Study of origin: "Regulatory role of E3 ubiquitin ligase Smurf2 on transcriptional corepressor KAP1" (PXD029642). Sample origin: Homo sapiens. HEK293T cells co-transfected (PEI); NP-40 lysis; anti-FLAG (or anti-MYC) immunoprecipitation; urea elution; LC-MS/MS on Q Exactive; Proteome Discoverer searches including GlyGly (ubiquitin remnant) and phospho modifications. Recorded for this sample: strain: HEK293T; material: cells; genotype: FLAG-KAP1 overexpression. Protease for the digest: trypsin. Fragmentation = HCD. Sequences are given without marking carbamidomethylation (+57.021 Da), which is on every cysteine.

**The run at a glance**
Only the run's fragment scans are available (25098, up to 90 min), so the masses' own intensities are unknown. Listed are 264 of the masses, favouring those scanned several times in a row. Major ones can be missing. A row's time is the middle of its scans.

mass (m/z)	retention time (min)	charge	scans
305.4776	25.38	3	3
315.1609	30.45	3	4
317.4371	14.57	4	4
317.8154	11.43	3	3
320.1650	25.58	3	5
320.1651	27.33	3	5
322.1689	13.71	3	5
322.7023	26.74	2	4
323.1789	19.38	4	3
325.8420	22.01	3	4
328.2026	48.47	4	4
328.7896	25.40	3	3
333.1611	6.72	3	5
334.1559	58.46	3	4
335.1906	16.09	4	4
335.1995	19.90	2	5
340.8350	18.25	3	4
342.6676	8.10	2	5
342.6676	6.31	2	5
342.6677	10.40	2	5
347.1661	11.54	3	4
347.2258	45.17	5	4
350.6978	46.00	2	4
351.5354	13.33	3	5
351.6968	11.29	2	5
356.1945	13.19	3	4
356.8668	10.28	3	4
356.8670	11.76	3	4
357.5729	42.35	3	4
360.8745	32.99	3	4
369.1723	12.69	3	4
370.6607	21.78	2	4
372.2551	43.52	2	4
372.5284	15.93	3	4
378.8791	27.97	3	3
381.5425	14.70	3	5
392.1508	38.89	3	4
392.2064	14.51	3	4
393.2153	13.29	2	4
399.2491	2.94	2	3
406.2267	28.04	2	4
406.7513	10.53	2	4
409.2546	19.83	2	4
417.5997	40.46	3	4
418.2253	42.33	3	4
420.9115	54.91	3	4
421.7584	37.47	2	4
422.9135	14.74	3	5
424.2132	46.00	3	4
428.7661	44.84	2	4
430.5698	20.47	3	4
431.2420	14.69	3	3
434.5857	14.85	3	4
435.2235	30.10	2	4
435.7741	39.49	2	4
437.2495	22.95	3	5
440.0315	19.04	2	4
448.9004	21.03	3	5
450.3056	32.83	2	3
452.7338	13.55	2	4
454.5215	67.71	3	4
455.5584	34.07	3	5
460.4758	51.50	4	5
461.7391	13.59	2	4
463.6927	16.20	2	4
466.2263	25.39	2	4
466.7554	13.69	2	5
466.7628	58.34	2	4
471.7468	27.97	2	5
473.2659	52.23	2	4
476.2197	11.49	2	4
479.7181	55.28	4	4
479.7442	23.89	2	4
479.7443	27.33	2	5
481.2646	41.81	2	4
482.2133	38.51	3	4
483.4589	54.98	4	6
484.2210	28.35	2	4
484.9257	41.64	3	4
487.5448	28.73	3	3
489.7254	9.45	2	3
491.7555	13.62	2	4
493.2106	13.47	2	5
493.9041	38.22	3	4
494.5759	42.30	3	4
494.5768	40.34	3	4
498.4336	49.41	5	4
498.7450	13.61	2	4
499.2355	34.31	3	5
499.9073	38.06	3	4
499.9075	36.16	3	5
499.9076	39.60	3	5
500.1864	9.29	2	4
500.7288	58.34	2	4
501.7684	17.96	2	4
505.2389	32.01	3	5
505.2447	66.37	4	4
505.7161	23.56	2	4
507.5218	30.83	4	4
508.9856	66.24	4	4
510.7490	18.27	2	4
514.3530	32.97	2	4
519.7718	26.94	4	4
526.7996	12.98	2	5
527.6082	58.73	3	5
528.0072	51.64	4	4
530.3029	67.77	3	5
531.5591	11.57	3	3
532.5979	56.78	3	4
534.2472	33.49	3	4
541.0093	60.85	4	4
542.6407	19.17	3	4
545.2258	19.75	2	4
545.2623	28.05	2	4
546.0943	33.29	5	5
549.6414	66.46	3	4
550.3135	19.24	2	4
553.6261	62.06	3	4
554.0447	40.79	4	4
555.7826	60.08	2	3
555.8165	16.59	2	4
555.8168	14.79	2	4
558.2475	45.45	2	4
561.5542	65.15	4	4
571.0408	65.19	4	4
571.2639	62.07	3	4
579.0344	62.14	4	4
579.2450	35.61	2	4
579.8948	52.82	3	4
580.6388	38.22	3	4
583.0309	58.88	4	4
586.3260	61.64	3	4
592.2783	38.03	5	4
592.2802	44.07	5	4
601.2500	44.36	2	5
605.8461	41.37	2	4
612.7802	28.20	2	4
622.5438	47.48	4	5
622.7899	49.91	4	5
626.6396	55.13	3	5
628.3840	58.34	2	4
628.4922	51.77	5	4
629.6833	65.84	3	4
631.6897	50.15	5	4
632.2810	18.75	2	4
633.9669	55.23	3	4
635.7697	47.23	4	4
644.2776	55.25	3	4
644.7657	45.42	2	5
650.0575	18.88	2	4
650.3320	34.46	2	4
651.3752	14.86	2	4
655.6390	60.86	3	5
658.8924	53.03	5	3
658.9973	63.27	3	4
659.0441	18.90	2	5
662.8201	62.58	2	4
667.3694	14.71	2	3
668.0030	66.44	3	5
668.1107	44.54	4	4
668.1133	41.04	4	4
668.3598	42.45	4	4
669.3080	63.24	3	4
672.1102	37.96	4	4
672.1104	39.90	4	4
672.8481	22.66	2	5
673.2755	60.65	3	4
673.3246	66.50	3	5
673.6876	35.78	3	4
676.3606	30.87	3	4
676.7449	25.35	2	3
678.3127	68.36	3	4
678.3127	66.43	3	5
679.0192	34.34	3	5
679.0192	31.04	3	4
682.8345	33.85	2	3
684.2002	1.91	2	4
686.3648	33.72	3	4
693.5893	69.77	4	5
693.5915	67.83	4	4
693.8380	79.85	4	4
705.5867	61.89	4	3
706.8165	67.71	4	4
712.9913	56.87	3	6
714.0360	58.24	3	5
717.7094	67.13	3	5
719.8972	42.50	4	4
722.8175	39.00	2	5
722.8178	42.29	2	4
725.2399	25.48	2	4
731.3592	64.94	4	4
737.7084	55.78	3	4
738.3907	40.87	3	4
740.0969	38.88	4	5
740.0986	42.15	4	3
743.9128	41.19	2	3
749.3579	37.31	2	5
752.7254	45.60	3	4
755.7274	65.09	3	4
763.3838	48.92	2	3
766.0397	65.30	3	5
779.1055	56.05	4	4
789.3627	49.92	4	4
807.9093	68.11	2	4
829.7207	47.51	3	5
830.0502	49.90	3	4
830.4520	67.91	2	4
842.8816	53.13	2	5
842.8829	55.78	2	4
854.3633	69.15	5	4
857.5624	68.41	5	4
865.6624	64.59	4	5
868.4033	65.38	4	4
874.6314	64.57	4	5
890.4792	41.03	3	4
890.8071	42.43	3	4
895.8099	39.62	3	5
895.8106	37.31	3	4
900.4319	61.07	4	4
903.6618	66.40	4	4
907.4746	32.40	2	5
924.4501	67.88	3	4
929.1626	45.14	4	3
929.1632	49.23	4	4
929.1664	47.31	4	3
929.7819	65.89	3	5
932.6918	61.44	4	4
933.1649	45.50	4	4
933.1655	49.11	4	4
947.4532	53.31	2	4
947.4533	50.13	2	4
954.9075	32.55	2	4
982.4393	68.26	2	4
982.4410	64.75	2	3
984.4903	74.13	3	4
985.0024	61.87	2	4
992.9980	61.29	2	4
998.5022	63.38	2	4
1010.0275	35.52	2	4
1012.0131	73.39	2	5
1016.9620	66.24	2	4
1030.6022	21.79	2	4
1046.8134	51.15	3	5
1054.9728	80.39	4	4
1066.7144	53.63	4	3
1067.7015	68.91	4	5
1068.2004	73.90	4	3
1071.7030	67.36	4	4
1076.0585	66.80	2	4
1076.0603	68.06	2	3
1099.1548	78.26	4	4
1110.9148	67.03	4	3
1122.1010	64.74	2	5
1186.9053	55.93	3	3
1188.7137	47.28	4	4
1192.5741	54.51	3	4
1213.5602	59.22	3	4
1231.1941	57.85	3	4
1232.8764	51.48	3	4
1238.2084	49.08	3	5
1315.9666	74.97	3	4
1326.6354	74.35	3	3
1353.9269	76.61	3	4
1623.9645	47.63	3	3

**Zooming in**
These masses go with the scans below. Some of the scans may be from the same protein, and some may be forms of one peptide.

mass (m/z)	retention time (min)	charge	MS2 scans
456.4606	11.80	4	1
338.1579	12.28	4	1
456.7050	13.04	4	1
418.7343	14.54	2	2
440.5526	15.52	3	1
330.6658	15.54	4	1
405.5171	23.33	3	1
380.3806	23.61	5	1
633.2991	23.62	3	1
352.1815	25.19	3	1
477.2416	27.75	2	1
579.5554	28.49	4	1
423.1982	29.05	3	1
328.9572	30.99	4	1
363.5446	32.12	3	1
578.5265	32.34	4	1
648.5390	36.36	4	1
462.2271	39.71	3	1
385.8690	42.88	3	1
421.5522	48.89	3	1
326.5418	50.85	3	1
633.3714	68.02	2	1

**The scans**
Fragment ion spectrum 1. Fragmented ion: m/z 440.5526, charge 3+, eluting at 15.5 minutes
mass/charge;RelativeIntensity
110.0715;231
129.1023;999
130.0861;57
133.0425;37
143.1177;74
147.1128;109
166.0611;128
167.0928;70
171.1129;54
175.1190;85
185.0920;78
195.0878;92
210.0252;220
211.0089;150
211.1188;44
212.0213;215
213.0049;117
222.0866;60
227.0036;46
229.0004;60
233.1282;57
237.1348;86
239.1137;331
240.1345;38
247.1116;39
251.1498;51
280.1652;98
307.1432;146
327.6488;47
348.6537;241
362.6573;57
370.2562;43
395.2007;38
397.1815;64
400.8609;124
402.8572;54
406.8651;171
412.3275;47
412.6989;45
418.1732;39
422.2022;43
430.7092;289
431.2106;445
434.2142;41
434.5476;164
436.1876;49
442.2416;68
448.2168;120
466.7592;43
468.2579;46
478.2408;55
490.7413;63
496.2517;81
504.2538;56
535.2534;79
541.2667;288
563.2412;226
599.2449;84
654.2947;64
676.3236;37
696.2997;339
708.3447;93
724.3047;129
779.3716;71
Peptide matches:
  THTGVKPYECK (99%)
Peak labels: y1-18 (129.10); y5 (696.30); b2 (239.11); y9^2+ (541.27); y5^2+ (348.65); immonium H (110.07); y10^3+ (406.87); precursor-18^3+ (434.55); y2 (307.14); y1 (147.11); y4 (599.24); b5 (496.25); b4 (397.18); y8^2+ (490.74); y1-17 (130.09); b5-18 (478.24); y3 (436.19); a5 (468.26); y6^2+ (412.70); a2 (211.12); b8-17^2+ (434.21); y3-18 (418.17); int. HTGV (395.20); immonium C(cam) (133.04)

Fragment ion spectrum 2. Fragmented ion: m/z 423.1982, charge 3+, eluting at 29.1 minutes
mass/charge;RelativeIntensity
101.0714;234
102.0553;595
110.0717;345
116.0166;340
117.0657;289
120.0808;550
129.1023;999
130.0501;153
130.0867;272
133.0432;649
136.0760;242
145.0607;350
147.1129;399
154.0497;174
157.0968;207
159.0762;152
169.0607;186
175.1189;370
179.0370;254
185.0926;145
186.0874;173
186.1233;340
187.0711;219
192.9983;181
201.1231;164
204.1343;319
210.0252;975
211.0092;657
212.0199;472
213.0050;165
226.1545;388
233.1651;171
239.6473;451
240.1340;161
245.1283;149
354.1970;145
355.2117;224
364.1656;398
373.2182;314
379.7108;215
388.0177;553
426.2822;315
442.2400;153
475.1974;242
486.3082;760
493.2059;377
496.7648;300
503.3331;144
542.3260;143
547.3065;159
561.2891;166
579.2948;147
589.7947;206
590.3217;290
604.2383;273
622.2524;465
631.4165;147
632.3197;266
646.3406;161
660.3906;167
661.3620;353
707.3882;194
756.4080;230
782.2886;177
Peptide matches:
  KPFICEECGK (99%)
Peak labels: y1-18 (129.10); b4 (486.31); immonium C(cam) (133.04); immonium E (102.06); immonium F (120.08); y5 (622.25); y1 (147.11); y3 (364.17); b2 (226.15); y4 (493.21); y2-18 (186.12); y2 (204.13); b3 (373.22); y5-18 (604.24); y1-17 (130.09); y4-18 (475.20); b3-18 (355.21); y6 (782.29); b5 (646.34)

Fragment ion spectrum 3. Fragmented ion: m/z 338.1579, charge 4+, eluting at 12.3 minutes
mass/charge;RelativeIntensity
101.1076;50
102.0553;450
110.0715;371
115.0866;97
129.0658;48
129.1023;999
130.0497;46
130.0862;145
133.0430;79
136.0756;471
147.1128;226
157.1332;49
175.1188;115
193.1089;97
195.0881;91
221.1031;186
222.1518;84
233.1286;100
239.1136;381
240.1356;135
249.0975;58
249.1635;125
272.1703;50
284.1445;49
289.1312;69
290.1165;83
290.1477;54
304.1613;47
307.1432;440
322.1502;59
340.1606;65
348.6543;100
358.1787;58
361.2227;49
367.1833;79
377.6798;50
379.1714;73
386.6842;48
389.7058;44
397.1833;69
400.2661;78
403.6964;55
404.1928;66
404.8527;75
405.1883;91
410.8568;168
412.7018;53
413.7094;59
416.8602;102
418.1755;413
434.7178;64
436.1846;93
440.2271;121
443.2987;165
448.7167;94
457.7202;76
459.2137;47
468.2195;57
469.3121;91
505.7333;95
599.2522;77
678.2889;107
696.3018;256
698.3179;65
Peptide matches:
  THTGEKPYECK (99%)
Peak labels: y1-18 (129.10); immonium Y (136.08); immonium E (102.06); y2 (307.14); y3-18 (418.18); b2 (239.11); immonium H (110.07); y5 (696.30); y1 (147.11); b2-18 (221.10); y1-17 (130.09); y5-18 (678.29); y10^3+ (416.86); y5^2+ (348.65); y8^2+ (505.73); b8-18^2+ (448.72); y3 (436.18); y2-17 (290.12); b7-18^2+ (367.18); immonium C(cam) (133.04); y4 (599.25); b8^2+ (457.72); b4-18 (379.17); b4 (397.18); y2-18 (289.13); y6-17^2+ (404.19); b3 (340.16); b3-18 (322.15); y7-18^2+ (468.22); y6-18^2+ (403.70); y6^2+ (412.70); immonium K (101.11)

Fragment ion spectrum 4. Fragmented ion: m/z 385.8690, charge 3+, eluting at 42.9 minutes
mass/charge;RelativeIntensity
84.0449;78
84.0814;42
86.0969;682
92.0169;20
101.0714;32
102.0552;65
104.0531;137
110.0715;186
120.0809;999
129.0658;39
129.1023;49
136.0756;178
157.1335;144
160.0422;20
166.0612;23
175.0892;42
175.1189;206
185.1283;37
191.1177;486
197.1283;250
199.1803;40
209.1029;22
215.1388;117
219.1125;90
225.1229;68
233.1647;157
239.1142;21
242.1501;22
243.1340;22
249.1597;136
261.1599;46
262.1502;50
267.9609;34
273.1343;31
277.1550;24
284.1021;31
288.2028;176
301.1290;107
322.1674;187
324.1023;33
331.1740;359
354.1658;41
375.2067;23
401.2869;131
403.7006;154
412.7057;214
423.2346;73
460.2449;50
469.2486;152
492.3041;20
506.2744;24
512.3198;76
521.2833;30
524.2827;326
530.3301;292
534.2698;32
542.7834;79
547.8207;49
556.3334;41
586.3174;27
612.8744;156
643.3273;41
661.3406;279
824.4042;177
Peptide matches:
  AFIYHTTFR (99%)
Peak labels: immonium F (120.08); immonium L/I (86.10); a2 (191.12); y5^2+ (331.17); y4 (524.28); y5 (661.34); y6^2+ (412.71); y1 (175.12); y5-18^2+ (322.17); immonium H (110.07); immonium Y (136.08); y6 (824.40); int. FI-28 (233.16); y6-18^2+ (403.70); y7^2+ (469.25); int. IY-28 (249.16); int. YH (301.13); b2 (219.11); y8^2+ (542.78); y3 (423.23); y7-18^2+ (460.24); int. FI (261.16); y5-18 (643.33); y8-17^2+ (534.27); int. YH-28 (273.13); int. IY (277.16); y4-18 (506.27); int. HT (239.11)

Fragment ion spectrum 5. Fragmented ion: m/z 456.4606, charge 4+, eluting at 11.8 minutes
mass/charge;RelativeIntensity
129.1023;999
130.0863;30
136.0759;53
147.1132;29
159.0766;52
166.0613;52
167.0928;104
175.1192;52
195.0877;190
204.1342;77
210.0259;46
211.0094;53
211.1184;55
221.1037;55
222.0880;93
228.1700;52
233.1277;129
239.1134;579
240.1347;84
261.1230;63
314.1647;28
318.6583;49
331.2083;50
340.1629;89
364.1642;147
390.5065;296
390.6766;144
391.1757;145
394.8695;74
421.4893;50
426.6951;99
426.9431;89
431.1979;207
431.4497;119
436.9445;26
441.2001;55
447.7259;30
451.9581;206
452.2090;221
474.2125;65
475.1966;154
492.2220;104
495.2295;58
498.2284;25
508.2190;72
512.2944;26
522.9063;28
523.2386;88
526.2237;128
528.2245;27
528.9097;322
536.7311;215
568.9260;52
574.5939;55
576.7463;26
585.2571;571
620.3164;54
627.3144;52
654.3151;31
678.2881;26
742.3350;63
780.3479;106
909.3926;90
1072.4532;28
Against scan 3, the neutral mass is about 473.21 Da heavier. Shared peaks include that scan's b2, b3 and y1. Moved by the same mass, divided by the ion's charge: that scan's y2 to 780.35 (y6 here), y3 to 909.39 (y7 here), y4 to 1072.45 (y8 here), y5^2+ to 585.26 (y9^2+ here), y8^2+ to 742.34 (y12^2+ here).
Peptide matches:
  THTGEKPYECKQCGK (99%)
Peak labels: y1-18 (129.10); b2 (239.11); y9^2+ (585.26); y13^3+ (528.91); y9^3+ (390.51); precursor-17^4+ (452.21); y8^2+ (536.73); y14^4+ (431.20); precursor-18^4+ (451.96); y4-17 (475.20); y3 (364.16); y6^2+ 13C (391.18); y6^2+ (390.68); int. PY-28 (233.13); b5 (526.22); y14^4+ 13C (431.45); y6 (780.35); y4 (492.22); y7 (909.39); b3 (340.16); y2 (204.13); b5-18 (508.22); y4-18 (474.21); y12^2+ (742.34); int. PY (261.12); y12^3+ (495.23); y14^3+ (574.59); b2-18 (221.10); a2 (211.12); y5 (620.32); immonium Y (136.08); int. TG (159.08); b6-18^2+ (318.66); b6 (654.32); y1-17 (130.09); y1 (147.11); y8 (1072.45); y9-17^2+ (576.75); int. PYECK (678.29); a5 (498.23)

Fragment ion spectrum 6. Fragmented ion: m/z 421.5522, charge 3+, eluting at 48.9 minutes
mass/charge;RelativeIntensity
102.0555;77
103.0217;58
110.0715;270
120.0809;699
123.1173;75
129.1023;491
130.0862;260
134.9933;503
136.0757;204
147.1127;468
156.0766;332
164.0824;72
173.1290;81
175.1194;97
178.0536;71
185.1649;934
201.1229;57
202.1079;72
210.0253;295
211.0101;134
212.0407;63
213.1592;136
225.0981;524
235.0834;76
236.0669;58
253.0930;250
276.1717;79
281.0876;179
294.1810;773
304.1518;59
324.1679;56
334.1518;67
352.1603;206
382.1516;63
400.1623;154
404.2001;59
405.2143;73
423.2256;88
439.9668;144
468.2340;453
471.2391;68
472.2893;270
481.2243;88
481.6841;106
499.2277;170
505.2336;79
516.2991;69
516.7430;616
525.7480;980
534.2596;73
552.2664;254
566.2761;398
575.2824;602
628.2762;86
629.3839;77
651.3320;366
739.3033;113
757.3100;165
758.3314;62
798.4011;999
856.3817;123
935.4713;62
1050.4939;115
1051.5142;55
Peptide matches:
  LVS[Formyl]HFVEEFK (90%)
Peak labels: y6 (798.40); y8^2+ (525.75); a2 (185.16); y2 (294.18); immonium F (120.08); y8-18^2+ (516.74); y9^2+ (575.28); int. S[Formyl]H-28 (225.10); y1-18 (129.10); y1 (147.11); y7^2+ (468.23); y9-18^2+ (566.28); y5 (651.33); immonium H (110.07); y1-17 (130.09); y4 (552.27); int. S[Formyl]H (253.09); int. VS[Formyl]H (352.16); int. VS[Formyl]HF (499.23); int. S[Formyl]HF (400.16); b2 (213.16); y8 (1050.49); y3 (423.23); y2-18 (276.17); immonium E (102.06); int. S[Formyl]H-18 (235.08); y3-18 (405.21); y4-18 (534.26); int. VS[Formyl]H-18 (334.15); int. S[Formyl]HF-18 (382.15); y7 (935.47)

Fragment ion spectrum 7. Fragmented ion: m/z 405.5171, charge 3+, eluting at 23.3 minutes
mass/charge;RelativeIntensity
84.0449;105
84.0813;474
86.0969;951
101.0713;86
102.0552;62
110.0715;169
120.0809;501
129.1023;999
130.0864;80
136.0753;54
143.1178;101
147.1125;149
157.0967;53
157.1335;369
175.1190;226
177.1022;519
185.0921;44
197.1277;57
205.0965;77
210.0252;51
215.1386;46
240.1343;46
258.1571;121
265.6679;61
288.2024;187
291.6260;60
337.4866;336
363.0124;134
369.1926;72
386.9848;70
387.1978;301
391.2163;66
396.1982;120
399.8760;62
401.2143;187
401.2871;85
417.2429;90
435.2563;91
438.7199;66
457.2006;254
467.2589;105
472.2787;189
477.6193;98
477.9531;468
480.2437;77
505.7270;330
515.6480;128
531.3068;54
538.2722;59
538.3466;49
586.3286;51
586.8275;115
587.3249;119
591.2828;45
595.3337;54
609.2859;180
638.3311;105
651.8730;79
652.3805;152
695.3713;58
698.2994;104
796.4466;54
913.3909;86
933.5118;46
Peptide matches:
  GFPSQCHPER (99%)
Peak labels: a2 (177.10); immonium F (120.08); y8^3+ (337.49); y8^2+ (505.73); y7^2+ (457.20); y1 (175.12); y3 (401.21); immonium H (110.07); immonium E-18 (84.04); y5 (698.30); y7 (913.39); immonium Q (101.07); b2 (205.10); immonium E (102.06); y4 (538.27)

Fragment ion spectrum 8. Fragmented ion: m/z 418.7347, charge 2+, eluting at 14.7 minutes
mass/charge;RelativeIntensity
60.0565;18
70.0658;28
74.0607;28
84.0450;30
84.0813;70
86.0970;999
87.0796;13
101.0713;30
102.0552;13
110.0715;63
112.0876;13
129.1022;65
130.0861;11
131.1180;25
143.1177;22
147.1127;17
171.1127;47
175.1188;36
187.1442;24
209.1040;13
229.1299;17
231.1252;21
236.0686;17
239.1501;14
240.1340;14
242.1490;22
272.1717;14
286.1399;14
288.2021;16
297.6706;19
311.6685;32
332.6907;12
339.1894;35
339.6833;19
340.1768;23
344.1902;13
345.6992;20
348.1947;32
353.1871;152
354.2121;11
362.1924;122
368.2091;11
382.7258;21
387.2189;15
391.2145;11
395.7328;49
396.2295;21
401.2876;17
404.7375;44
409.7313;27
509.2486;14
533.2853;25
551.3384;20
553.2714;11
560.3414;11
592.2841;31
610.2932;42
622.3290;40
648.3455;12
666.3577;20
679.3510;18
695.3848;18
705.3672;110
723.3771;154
Peptide matches: unassigned

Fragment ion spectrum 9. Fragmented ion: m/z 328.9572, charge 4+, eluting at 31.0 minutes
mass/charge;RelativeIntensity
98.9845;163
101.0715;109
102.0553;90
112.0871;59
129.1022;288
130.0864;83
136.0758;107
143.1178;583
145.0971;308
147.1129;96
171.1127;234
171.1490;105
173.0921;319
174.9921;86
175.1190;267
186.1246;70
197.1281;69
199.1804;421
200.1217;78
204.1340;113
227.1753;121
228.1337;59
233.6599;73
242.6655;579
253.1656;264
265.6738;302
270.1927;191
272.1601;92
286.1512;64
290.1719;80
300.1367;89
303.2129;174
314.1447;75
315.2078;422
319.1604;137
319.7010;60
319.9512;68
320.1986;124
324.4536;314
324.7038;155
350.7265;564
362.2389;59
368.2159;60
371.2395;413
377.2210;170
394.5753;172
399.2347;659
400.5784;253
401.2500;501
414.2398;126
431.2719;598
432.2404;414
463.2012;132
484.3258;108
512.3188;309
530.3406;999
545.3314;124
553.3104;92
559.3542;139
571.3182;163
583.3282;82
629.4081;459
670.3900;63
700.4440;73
Peptide matches:
  IRELTAVVQKR (99%)
Peak labels: y4 (530.34); b3 (399.23); y3 (431.27); int. AV-28 (143.12); y6^2+ (350.73); y7^2+ (401.25); y5 (629.41); y5^2+ (315.21); a3 (371.24); int. TA (173.09); precursor-18^4+ (324.45); b4 (512.32); int. TA-28 (145.10); y4^2+ (265.67); y1 (175.12); b2-17 (253.17); y10^3+ (400.58); int. AV (171.11); b2 (270.19); y2 (303.21); precursor-17^4+ (324.70); immonium Q (101.07); a4 (484.33); int. TAV (272.16); immonium E (102.06); b3^2+ (200.12); y6 (700.44); int. RE (286.15); immonium R-17 (112.09); int. VQ (228.13)

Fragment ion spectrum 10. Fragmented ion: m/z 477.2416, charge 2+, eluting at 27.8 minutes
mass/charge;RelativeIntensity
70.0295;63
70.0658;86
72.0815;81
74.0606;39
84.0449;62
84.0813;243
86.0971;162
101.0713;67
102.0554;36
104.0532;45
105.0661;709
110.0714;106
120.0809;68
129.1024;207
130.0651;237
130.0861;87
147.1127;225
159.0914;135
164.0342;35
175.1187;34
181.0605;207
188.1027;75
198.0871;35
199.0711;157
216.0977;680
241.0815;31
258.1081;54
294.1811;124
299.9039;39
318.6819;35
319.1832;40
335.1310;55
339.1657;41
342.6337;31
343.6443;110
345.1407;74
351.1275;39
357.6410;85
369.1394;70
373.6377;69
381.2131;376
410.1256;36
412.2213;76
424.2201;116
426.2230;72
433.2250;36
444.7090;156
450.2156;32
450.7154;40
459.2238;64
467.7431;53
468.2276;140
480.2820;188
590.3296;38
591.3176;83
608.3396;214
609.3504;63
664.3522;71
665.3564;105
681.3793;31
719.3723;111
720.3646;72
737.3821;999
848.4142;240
Peptide matches:
  SQEQVSFK at M+1 (99%)
Peak labels: y6 (737.38); b2 (216.10); y3 (381.21); immonium K-17 (84.08); y7-17 (848.41); y1 (147.11); y5 (608.34); y1-18 (129.10); y4 (480.28); b2-17 (199.07); precursor-17^2+ (468.23); y2 (294.18); y7-18^2+ (424.22); y6-18 (719.37); y1-17 (130.09); y5-17 (591.32); immonium V (72.08); a2 (188.10); b3 (345.14); immonium F (120.08); immonium Q (101.07); immonium E-18 (84.04); int. QE (258.11); y5-18 (590.33); immonium E (102.06); y7^2+ (433.23); b2-18 (198.09)

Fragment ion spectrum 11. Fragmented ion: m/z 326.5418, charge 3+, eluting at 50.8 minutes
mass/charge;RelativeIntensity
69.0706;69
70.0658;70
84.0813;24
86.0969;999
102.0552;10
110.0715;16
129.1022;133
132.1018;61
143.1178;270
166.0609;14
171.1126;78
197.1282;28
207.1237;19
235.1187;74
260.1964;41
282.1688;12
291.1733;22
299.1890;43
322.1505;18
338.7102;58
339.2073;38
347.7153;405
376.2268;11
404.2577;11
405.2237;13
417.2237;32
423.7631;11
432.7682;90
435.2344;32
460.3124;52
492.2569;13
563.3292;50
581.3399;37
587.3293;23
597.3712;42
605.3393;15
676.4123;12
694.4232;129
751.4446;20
Peptide matches:
  IGLPHSIKL (99%)
Peak labels: immonium L/I (86.10); y6^2+ (347.72); a2 (143.12); y6 (694.42); y8^2+ (432.77); b2 (171.11); int. PH (235.12); immonium P (70.07); y1 (132.10); y6-18^2+ (338.71); y4 (460.31); int. PHSIK (563.33); y5^2+ (299.19); y5 (597.37); y2 (260.20); int. LPHS (435.23); immonium K-17 (84.08); b6-18 (587.33); int. PH-28 (207.12); int. PHS (322.15); immonium H (110.07); b6 (605.34); int. GLPH (405.22); y6-18 (676.41); y7^2+ (404.26); b8^2+ (423.76)

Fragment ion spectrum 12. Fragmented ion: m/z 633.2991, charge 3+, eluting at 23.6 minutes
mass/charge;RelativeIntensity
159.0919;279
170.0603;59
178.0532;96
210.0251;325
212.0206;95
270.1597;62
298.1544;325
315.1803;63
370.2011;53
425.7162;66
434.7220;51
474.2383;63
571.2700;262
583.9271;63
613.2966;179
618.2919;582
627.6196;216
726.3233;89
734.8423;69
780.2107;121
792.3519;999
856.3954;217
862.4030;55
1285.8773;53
Peptide matches:
  WKDQDIEDEHKNQGR (99%)
Peak labels: y13^2+ (792.35); b2-17 (298.15); immonium W (159.09); y14^3+ (571.27); y14^2+ (856.40); precursor-17^3+ (627.62); y10^2+ (613.30); y12-17^2+ (726.32); y12^2+ (734.84); y7-18^2+ (425.72); b2 (315.18); y4 (474.24); y6^2+ (370.20); y7^2+ (434.72)

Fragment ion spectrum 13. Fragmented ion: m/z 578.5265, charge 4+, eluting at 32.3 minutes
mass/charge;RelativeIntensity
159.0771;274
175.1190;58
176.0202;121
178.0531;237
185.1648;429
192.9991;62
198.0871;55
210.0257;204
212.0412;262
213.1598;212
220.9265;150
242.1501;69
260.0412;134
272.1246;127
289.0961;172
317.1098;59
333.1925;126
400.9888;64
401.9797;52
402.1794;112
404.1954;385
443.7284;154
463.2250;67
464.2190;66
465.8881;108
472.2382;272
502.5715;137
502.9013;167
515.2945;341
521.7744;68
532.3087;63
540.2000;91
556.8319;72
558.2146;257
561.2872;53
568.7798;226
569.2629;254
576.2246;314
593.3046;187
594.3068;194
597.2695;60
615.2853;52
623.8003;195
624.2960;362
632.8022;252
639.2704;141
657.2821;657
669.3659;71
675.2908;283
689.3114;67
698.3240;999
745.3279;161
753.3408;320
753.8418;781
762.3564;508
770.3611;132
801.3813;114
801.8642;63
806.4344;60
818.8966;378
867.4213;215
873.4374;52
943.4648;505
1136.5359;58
Peptide matches:
  TGTGGSDVLQMQNSEHHGQSIK (90%)
Peak labels: y12^2+ (698.32); y13-17^2+ (753.84); b8-18 (657.28); y13^2+ (762.36); int. VL-28 (185.16); y14^2+ (818.90); y11-17^2+ (624.30); y13-18^2+ (753.34); b7 (576.22); b8 (675.29); b2 (159.08); b7-18 (558.21); y11^2+ (632.80); y10^2+ (568.78); int. VL (213.16); y11-18^2+ (623.80); b9-18 (770.36); y12^3+ (465.89); y6 (669.37); int. LQ (242.15); y12-18^2+ (689.31); y5 (532.31); y7 (806.43); int. GGSD (317.11); y10 (1136.54)

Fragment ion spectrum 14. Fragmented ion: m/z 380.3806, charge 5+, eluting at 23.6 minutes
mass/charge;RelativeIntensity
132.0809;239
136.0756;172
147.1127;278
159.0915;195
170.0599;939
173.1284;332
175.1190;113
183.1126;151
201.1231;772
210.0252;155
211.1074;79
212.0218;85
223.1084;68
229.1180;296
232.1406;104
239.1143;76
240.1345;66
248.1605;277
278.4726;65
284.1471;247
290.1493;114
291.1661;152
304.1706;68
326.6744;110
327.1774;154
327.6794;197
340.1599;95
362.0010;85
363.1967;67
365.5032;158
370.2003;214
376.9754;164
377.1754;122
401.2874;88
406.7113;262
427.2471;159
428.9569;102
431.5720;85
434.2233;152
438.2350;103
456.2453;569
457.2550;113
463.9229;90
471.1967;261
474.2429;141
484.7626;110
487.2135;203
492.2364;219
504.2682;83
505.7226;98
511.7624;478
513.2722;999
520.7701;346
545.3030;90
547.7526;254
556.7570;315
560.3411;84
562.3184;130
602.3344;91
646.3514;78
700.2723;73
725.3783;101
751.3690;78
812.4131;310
Peptide matches:
  WKDQDIEDEHKNQGR (99%)
Peak labels: y9^2+ (556.76); y9-18^2+ (547.75); y8^2+ (492.24); y6^2+ (370.20); immonium W (159.09); precursor-17^5+ (376.98); y4 (474.24); precursor-17^5+ 13C (377.18); y7^3+ (290.15); y1 (175.12); y2 (232.14); y5 (602.33)

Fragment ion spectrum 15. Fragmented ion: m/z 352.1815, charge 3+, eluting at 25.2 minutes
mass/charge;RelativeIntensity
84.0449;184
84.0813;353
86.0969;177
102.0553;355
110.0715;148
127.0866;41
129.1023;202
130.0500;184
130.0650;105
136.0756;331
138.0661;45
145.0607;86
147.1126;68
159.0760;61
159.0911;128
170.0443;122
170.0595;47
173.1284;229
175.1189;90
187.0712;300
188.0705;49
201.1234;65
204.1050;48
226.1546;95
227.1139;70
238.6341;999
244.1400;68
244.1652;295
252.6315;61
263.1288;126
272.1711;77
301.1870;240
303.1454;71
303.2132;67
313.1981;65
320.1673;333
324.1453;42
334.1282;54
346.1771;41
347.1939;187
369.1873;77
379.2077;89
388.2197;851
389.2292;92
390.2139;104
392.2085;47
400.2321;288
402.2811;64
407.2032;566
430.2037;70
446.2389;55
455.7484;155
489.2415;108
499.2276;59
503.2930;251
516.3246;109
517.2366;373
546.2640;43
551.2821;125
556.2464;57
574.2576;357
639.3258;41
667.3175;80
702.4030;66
Peptide matches:
  YRSPYSGPK (99%)
Peak labels: y4 (388.22); b3 (407.20); immonium K-17 (84.08); b2 (320.17); immonium Y (136.08); y2 (244.17); y3 (301.19); y1-18 (129.10); y5 (551.28); y2-18 (226.15); a3 (379.21); b5 (667.32); b2-17 (303.15); y1 (147.11); b4^2+ (252.63); y8^2+ (446.24); b3^2+ (204.11); precursor-18^3+ (346.18); a5 (639.33)

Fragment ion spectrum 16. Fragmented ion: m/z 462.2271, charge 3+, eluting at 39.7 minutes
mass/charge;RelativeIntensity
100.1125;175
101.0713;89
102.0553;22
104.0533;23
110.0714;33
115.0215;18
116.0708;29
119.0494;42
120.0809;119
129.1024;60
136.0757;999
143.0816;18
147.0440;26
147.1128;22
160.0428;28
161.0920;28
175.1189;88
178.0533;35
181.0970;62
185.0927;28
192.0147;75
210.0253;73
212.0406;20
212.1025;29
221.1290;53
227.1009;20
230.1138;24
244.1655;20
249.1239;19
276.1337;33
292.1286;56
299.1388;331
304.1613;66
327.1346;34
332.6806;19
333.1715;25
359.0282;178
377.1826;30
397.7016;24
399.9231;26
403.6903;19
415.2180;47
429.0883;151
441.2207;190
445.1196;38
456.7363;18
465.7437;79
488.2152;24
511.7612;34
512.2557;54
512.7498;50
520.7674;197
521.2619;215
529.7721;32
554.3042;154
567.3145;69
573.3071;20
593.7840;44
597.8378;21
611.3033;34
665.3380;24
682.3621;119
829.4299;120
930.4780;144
Peptide matches:
  YYQTFQIHER (99%)
Peak labels: immonium Y (136.08); a2 (299.14); y8-17^2+ (521.26); y8-18^2+ (520.77); y3 (441.22); y4 (554.30); y7 (930.48); y6 (829.43); immonium F (120.08); y5 (682.36); immonium Q (101.07); y1 (175.12); y7^2+ (465.74); y2 (304.16); int. YQ (292.13); int. TF-28 (221.13); y6^2+ (415.22); b2 (327.13); y9^2+ (611.30); immonium H (110.07); int. FQ (276.13); y8^2+ (529.77); int. QTF (377.18); int. QT-18 (212.10); y5-17^2+ (333.17); y5-17 (665.34); int. QT (230.11); immonium E (102.06); int. TF (249.12); y5-18^2+ (332.68); y7-18^2+ (456.74)

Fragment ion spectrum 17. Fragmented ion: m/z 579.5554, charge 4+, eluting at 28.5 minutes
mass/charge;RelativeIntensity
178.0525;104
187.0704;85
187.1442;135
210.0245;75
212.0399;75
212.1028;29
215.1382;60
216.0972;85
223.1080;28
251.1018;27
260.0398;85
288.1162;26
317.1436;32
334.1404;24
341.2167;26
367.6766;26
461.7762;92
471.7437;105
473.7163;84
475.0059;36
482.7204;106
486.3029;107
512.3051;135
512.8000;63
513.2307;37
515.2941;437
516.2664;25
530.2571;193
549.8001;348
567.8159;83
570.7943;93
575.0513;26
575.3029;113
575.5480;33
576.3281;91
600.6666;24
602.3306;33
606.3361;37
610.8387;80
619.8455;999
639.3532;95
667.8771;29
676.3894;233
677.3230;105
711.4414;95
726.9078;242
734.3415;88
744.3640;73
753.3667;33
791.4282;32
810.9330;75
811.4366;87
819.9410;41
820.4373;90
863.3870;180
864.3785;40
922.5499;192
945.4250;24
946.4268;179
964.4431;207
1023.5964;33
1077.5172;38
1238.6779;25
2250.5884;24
Peptide matches:
  KEGSQFGETISQTPNPKPNKK (99%)
Peak labels: y11^2+ (619.85); y13^2+ (726.91); y12^2+ (676.39); b9 (964.44); b5 (530.26); y8 (922.55); b8 (863.39); b9-18 (946.43); int. TI-28 (187.14); y9^2+ (512.31); precursor-17^4+ (575.30); y4 (486.30); b9^2+ (482.72); b6 (677.32); y6 (711.44); y8^2+ (461.78); y10^2+ (576.33); b7 (734.34); y15-17^2+ (811.44); int. SQ (216.10); int. EG (187.07); b9-18^2+ (473.72); y10-17^2+ (567.82); y11-18^2+ (610.84); y15-18^2+ (810.93); int. TI (215.14); y15^2+ (819.94); b10 (1077.52); b5-17 (513.23); y9 (1023.60); y14^2+ (791.43); int. SQT (317.14); int. PN (212.10); y12-17^2+ (667.88); int. GET (288.12); b7^2+ (367.68); precursor-18^4+ (575.05); y11 (1238.68); int. FGE (334.14)

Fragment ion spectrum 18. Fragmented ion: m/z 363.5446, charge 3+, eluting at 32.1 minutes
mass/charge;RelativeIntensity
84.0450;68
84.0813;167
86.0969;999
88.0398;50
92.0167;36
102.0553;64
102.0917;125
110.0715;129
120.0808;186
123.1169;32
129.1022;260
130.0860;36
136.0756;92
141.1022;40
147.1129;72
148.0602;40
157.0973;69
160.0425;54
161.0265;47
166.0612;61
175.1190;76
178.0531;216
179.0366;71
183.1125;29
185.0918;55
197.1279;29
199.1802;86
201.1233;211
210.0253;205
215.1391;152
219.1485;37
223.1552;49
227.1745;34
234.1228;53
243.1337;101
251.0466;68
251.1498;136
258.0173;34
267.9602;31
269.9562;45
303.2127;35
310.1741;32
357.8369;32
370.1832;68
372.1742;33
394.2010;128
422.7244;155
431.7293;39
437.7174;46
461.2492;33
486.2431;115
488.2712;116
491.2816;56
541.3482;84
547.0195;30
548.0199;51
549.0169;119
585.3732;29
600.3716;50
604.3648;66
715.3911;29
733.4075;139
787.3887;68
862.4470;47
Peptide matches:
  ILEEIEKSK (99%)
Peak labels: immonium L/I (86.10); y1-18 (129.10); immonium K-17 (84.08); y7-18^2+ (422.72); y6 (733.41); y8^2+ (488.27); a2 (199.18); y1 (147.11); immonium E-18 (84.05); y5 (604.36); immonium E (102.06); y4 (491.28); y7 (862.45); y7^2+ (431.73); y1-17 (130.09); b2 (227.17); int. LEE (372.17); y6-18 (715.39)

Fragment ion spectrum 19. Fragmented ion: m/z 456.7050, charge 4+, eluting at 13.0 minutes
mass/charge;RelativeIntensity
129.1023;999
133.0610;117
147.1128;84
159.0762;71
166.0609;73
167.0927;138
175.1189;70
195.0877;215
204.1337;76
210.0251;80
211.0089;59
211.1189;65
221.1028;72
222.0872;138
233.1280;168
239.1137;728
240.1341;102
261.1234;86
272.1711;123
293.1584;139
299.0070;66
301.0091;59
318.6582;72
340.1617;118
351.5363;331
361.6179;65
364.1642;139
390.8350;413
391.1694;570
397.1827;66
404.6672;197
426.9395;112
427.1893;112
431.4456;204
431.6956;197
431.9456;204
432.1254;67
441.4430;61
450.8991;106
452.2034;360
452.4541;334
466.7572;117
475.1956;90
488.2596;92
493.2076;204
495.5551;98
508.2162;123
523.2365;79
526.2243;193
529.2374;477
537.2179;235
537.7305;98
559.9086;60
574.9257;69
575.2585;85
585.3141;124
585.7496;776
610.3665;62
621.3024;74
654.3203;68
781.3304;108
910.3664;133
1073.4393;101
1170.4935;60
Compared with scan 3, the neutral mass is about 474.19 Da heavier. The peaks in common include scan 3's b2, b3, b4 and y1. Shifted by that mass, divided by the ion's charge: that scan's y2 to 781.33 (y6 here), y4 to 1073.44 (y8 here), y5 to 1170.49 (y9 here), y5^2+ to 585.75 (y9^2+ here), y10^3+ to 574.93 (y14^3+ here).
Peptide matches:
  THTGEKPYECKECGK (99%)
Peak labels: y1-18 (129.10); y9^2+ (585.75); b2 (239.11); y6^2+ (391.17); y13^3+ (529.24); y9^3+ (390.84); precursor-18^4+ (452.20); precursor-17^4+ (452.45); y8^2+ (537.22); y14^4+ 13C2 (431.95); y4 (493.21); y14^4+ (431.45); y14^4+ 13C (431.70); b5 (526.22); int. PY-28 (233.13); y3 (364.16); b5-18 (508.22); b3 (340.16); y6 (781.33); y8 (1073.44); y12^3+ (495.56); y4-18 (475.20); int. PY (261.12); y14^3+ 13C (575.26); y1 (147.11); y2 (204.13); y5 (621.30); b6-18^2+ (318.66); b2-18 (221.10); int. TG (159.08); y14^3+ (574.93); b6 (654.32); b4 (397.18); a2 (211.12); y9 (1170.49); b14^3+ (559.91)

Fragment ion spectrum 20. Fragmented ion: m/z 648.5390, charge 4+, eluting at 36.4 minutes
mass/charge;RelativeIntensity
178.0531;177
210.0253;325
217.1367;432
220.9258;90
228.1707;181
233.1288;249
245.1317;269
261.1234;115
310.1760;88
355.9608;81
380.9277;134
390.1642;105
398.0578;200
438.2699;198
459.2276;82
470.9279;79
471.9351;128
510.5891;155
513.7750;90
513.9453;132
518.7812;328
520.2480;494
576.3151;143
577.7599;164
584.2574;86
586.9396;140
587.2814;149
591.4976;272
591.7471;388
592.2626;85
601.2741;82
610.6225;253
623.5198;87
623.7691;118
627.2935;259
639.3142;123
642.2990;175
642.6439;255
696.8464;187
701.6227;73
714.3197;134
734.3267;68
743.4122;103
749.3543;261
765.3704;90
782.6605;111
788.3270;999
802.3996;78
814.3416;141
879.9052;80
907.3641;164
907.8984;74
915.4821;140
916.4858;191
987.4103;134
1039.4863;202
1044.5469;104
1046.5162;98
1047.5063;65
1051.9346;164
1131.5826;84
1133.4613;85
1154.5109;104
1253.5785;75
Peptide matches:
  VKPYECSVCGKDYMCHSSLNR at M+1 (90%)
Peak labels: y19^3+ (788.33); y19^4+ 13C (591.75); y19^4+ (591.50); b2 (228.17); y17^2+ (1051.93); y5 (576.32); y13^2+ (814.34); y16^2+ (987.41); y20^4+ 13C (623.77); y20^4+ (623.52); y9^2+ (584.26); y18^2+ (1133.46); y17^3+ (701.62); y12^2+ (734.33)

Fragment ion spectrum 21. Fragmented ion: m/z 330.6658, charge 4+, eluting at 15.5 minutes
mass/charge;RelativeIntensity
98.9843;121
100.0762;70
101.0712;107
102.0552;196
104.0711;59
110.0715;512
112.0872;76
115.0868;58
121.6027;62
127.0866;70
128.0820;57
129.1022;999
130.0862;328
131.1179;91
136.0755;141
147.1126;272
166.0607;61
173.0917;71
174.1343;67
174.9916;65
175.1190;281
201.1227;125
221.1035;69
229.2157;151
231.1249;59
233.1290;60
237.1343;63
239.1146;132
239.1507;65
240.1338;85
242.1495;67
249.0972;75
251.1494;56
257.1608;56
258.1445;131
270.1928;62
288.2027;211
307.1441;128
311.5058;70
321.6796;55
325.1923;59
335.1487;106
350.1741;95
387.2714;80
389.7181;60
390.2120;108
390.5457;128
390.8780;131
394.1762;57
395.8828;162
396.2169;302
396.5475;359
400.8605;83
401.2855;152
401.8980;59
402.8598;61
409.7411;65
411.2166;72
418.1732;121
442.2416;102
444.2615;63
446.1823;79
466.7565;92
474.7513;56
The same neutral mass as scan 1, at another charge and at about the same time. Shared peaks include scan 1's b2, y1 and y2.
Peptide matches:
  THTGVKPYECK (85%)
  another sequence or form (15%)
Peak labels: y1-18 (129.10); immonium H (110.07); y1-17 (130.09); y1 (147.11); immonium E (102.06); immonium Y (136.08); b2 (239.11); int. TGV (258.14); y2 (307.14); y3-18 (418.17); int. TGV-18 (240.13); b2-18 (221.10)

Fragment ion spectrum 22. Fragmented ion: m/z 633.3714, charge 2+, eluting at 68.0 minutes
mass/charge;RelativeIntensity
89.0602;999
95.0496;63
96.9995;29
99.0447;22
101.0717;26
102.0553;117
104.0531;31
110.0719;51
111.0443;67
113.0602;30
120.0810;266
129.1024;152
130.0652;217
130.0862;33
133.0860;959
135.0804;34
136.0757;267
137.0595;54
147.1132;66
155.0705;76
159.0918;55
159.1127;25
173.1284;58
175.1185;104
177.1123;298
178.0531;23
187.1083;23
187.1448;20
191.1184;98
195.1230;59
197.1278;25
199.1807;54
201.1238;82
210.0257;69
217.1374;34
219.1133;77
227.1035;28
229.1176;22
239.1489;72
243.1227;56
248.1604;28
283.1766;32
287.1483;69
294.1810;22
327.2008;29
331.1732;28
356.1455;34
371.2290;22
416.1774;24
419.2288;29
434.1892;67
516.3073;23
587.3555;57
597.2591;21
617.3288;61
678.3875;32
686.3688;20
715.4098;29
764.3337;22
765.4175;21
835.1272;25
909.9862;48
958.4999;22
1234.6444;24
Peptide matches: unknown

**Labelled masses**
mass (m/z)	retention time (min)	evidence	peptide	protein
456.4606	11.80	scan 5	THTGEKPYECKQCGK	ZNF709 (or a close relative)
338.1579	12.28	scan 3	THTGEKPYECK	ZNF709 (or a close relative)
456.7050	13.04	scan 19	THTGEKPYECKECGK	ZNF709 (or a close relative)
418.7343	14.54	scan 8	unlabelled	-
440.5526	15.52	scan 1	THTGVKPYECK	ZNF709 (or a close relative)
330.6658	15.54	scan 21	THTGVKPYECK	ZNF709 (or a close relative)
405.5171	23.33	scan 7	GFPSQCHPER	ZNF248
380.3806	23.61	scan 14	WKDQDIEDEHKNQGR	ZNF490
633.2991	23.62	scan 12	WKDQDIEDEHKNQGR	ZNF490
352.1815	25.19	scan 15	YRSPYSGPK	RBM39
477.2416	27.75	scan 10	SQEQVSFK at M+1	ZNF248
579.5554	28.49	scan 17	KEGSQFGETISQTPNPKPNKK	ZNF709
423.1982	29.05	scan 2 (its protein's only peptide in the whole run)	KPFICEECGK	ZNF19 (rests on one peptide)
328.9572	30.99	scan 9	IRELTAVVQKR	RPS3
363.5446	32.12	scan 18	ILEEIEKSK	CAMSAP3
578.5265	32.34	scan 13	TGTGGSDVLQMQNSEHHGQSIK	ZNF490
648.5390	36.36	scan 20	VKPYECSVCGKDYMCHSSLNR at M+1	ZNF709
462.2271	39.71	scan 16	YYQTFQIHER	ZNF709
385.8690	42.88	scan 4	AFIYHTTFR	ZNF709
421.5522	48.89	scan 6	LVS[Formyl]HFVEEFK	HSPA1L
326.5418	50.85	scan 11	IGLPHSIKL	RBM39
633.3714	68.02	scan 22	unlabelled	-

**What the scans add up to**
- Scans 1, 3, 4, 5, 16, 17, 19, 20 and 21: 8 peptides of Zinc finger protein 709 (ZNF709, Q8N972). These scans cover residues 74-94, 99-119, 189-212, 263-272, 385-399 and 581-591 of its 641 residues. 4 of the peptides could also come from a close relative.
- Scans 7 and 10: 2 peptides of Zinc finger protein 248 (ZNF248, Q8NDW4). These scans cover residues 4-11 and 72-81 of its 579 residues.
- Scans 11 and 15: 2 peptides of RNA-binding protein 39 (RBM39, Q14498). These scans cover residues 95-103 and 112-120 of its 530 residues.
- Scans 12, 13 and 14: 2 peptides of Zinc finger protein 490 (ZNF490, Q9ULM2). These scans cover residues 30-51 and 100-114 of its 529 residues.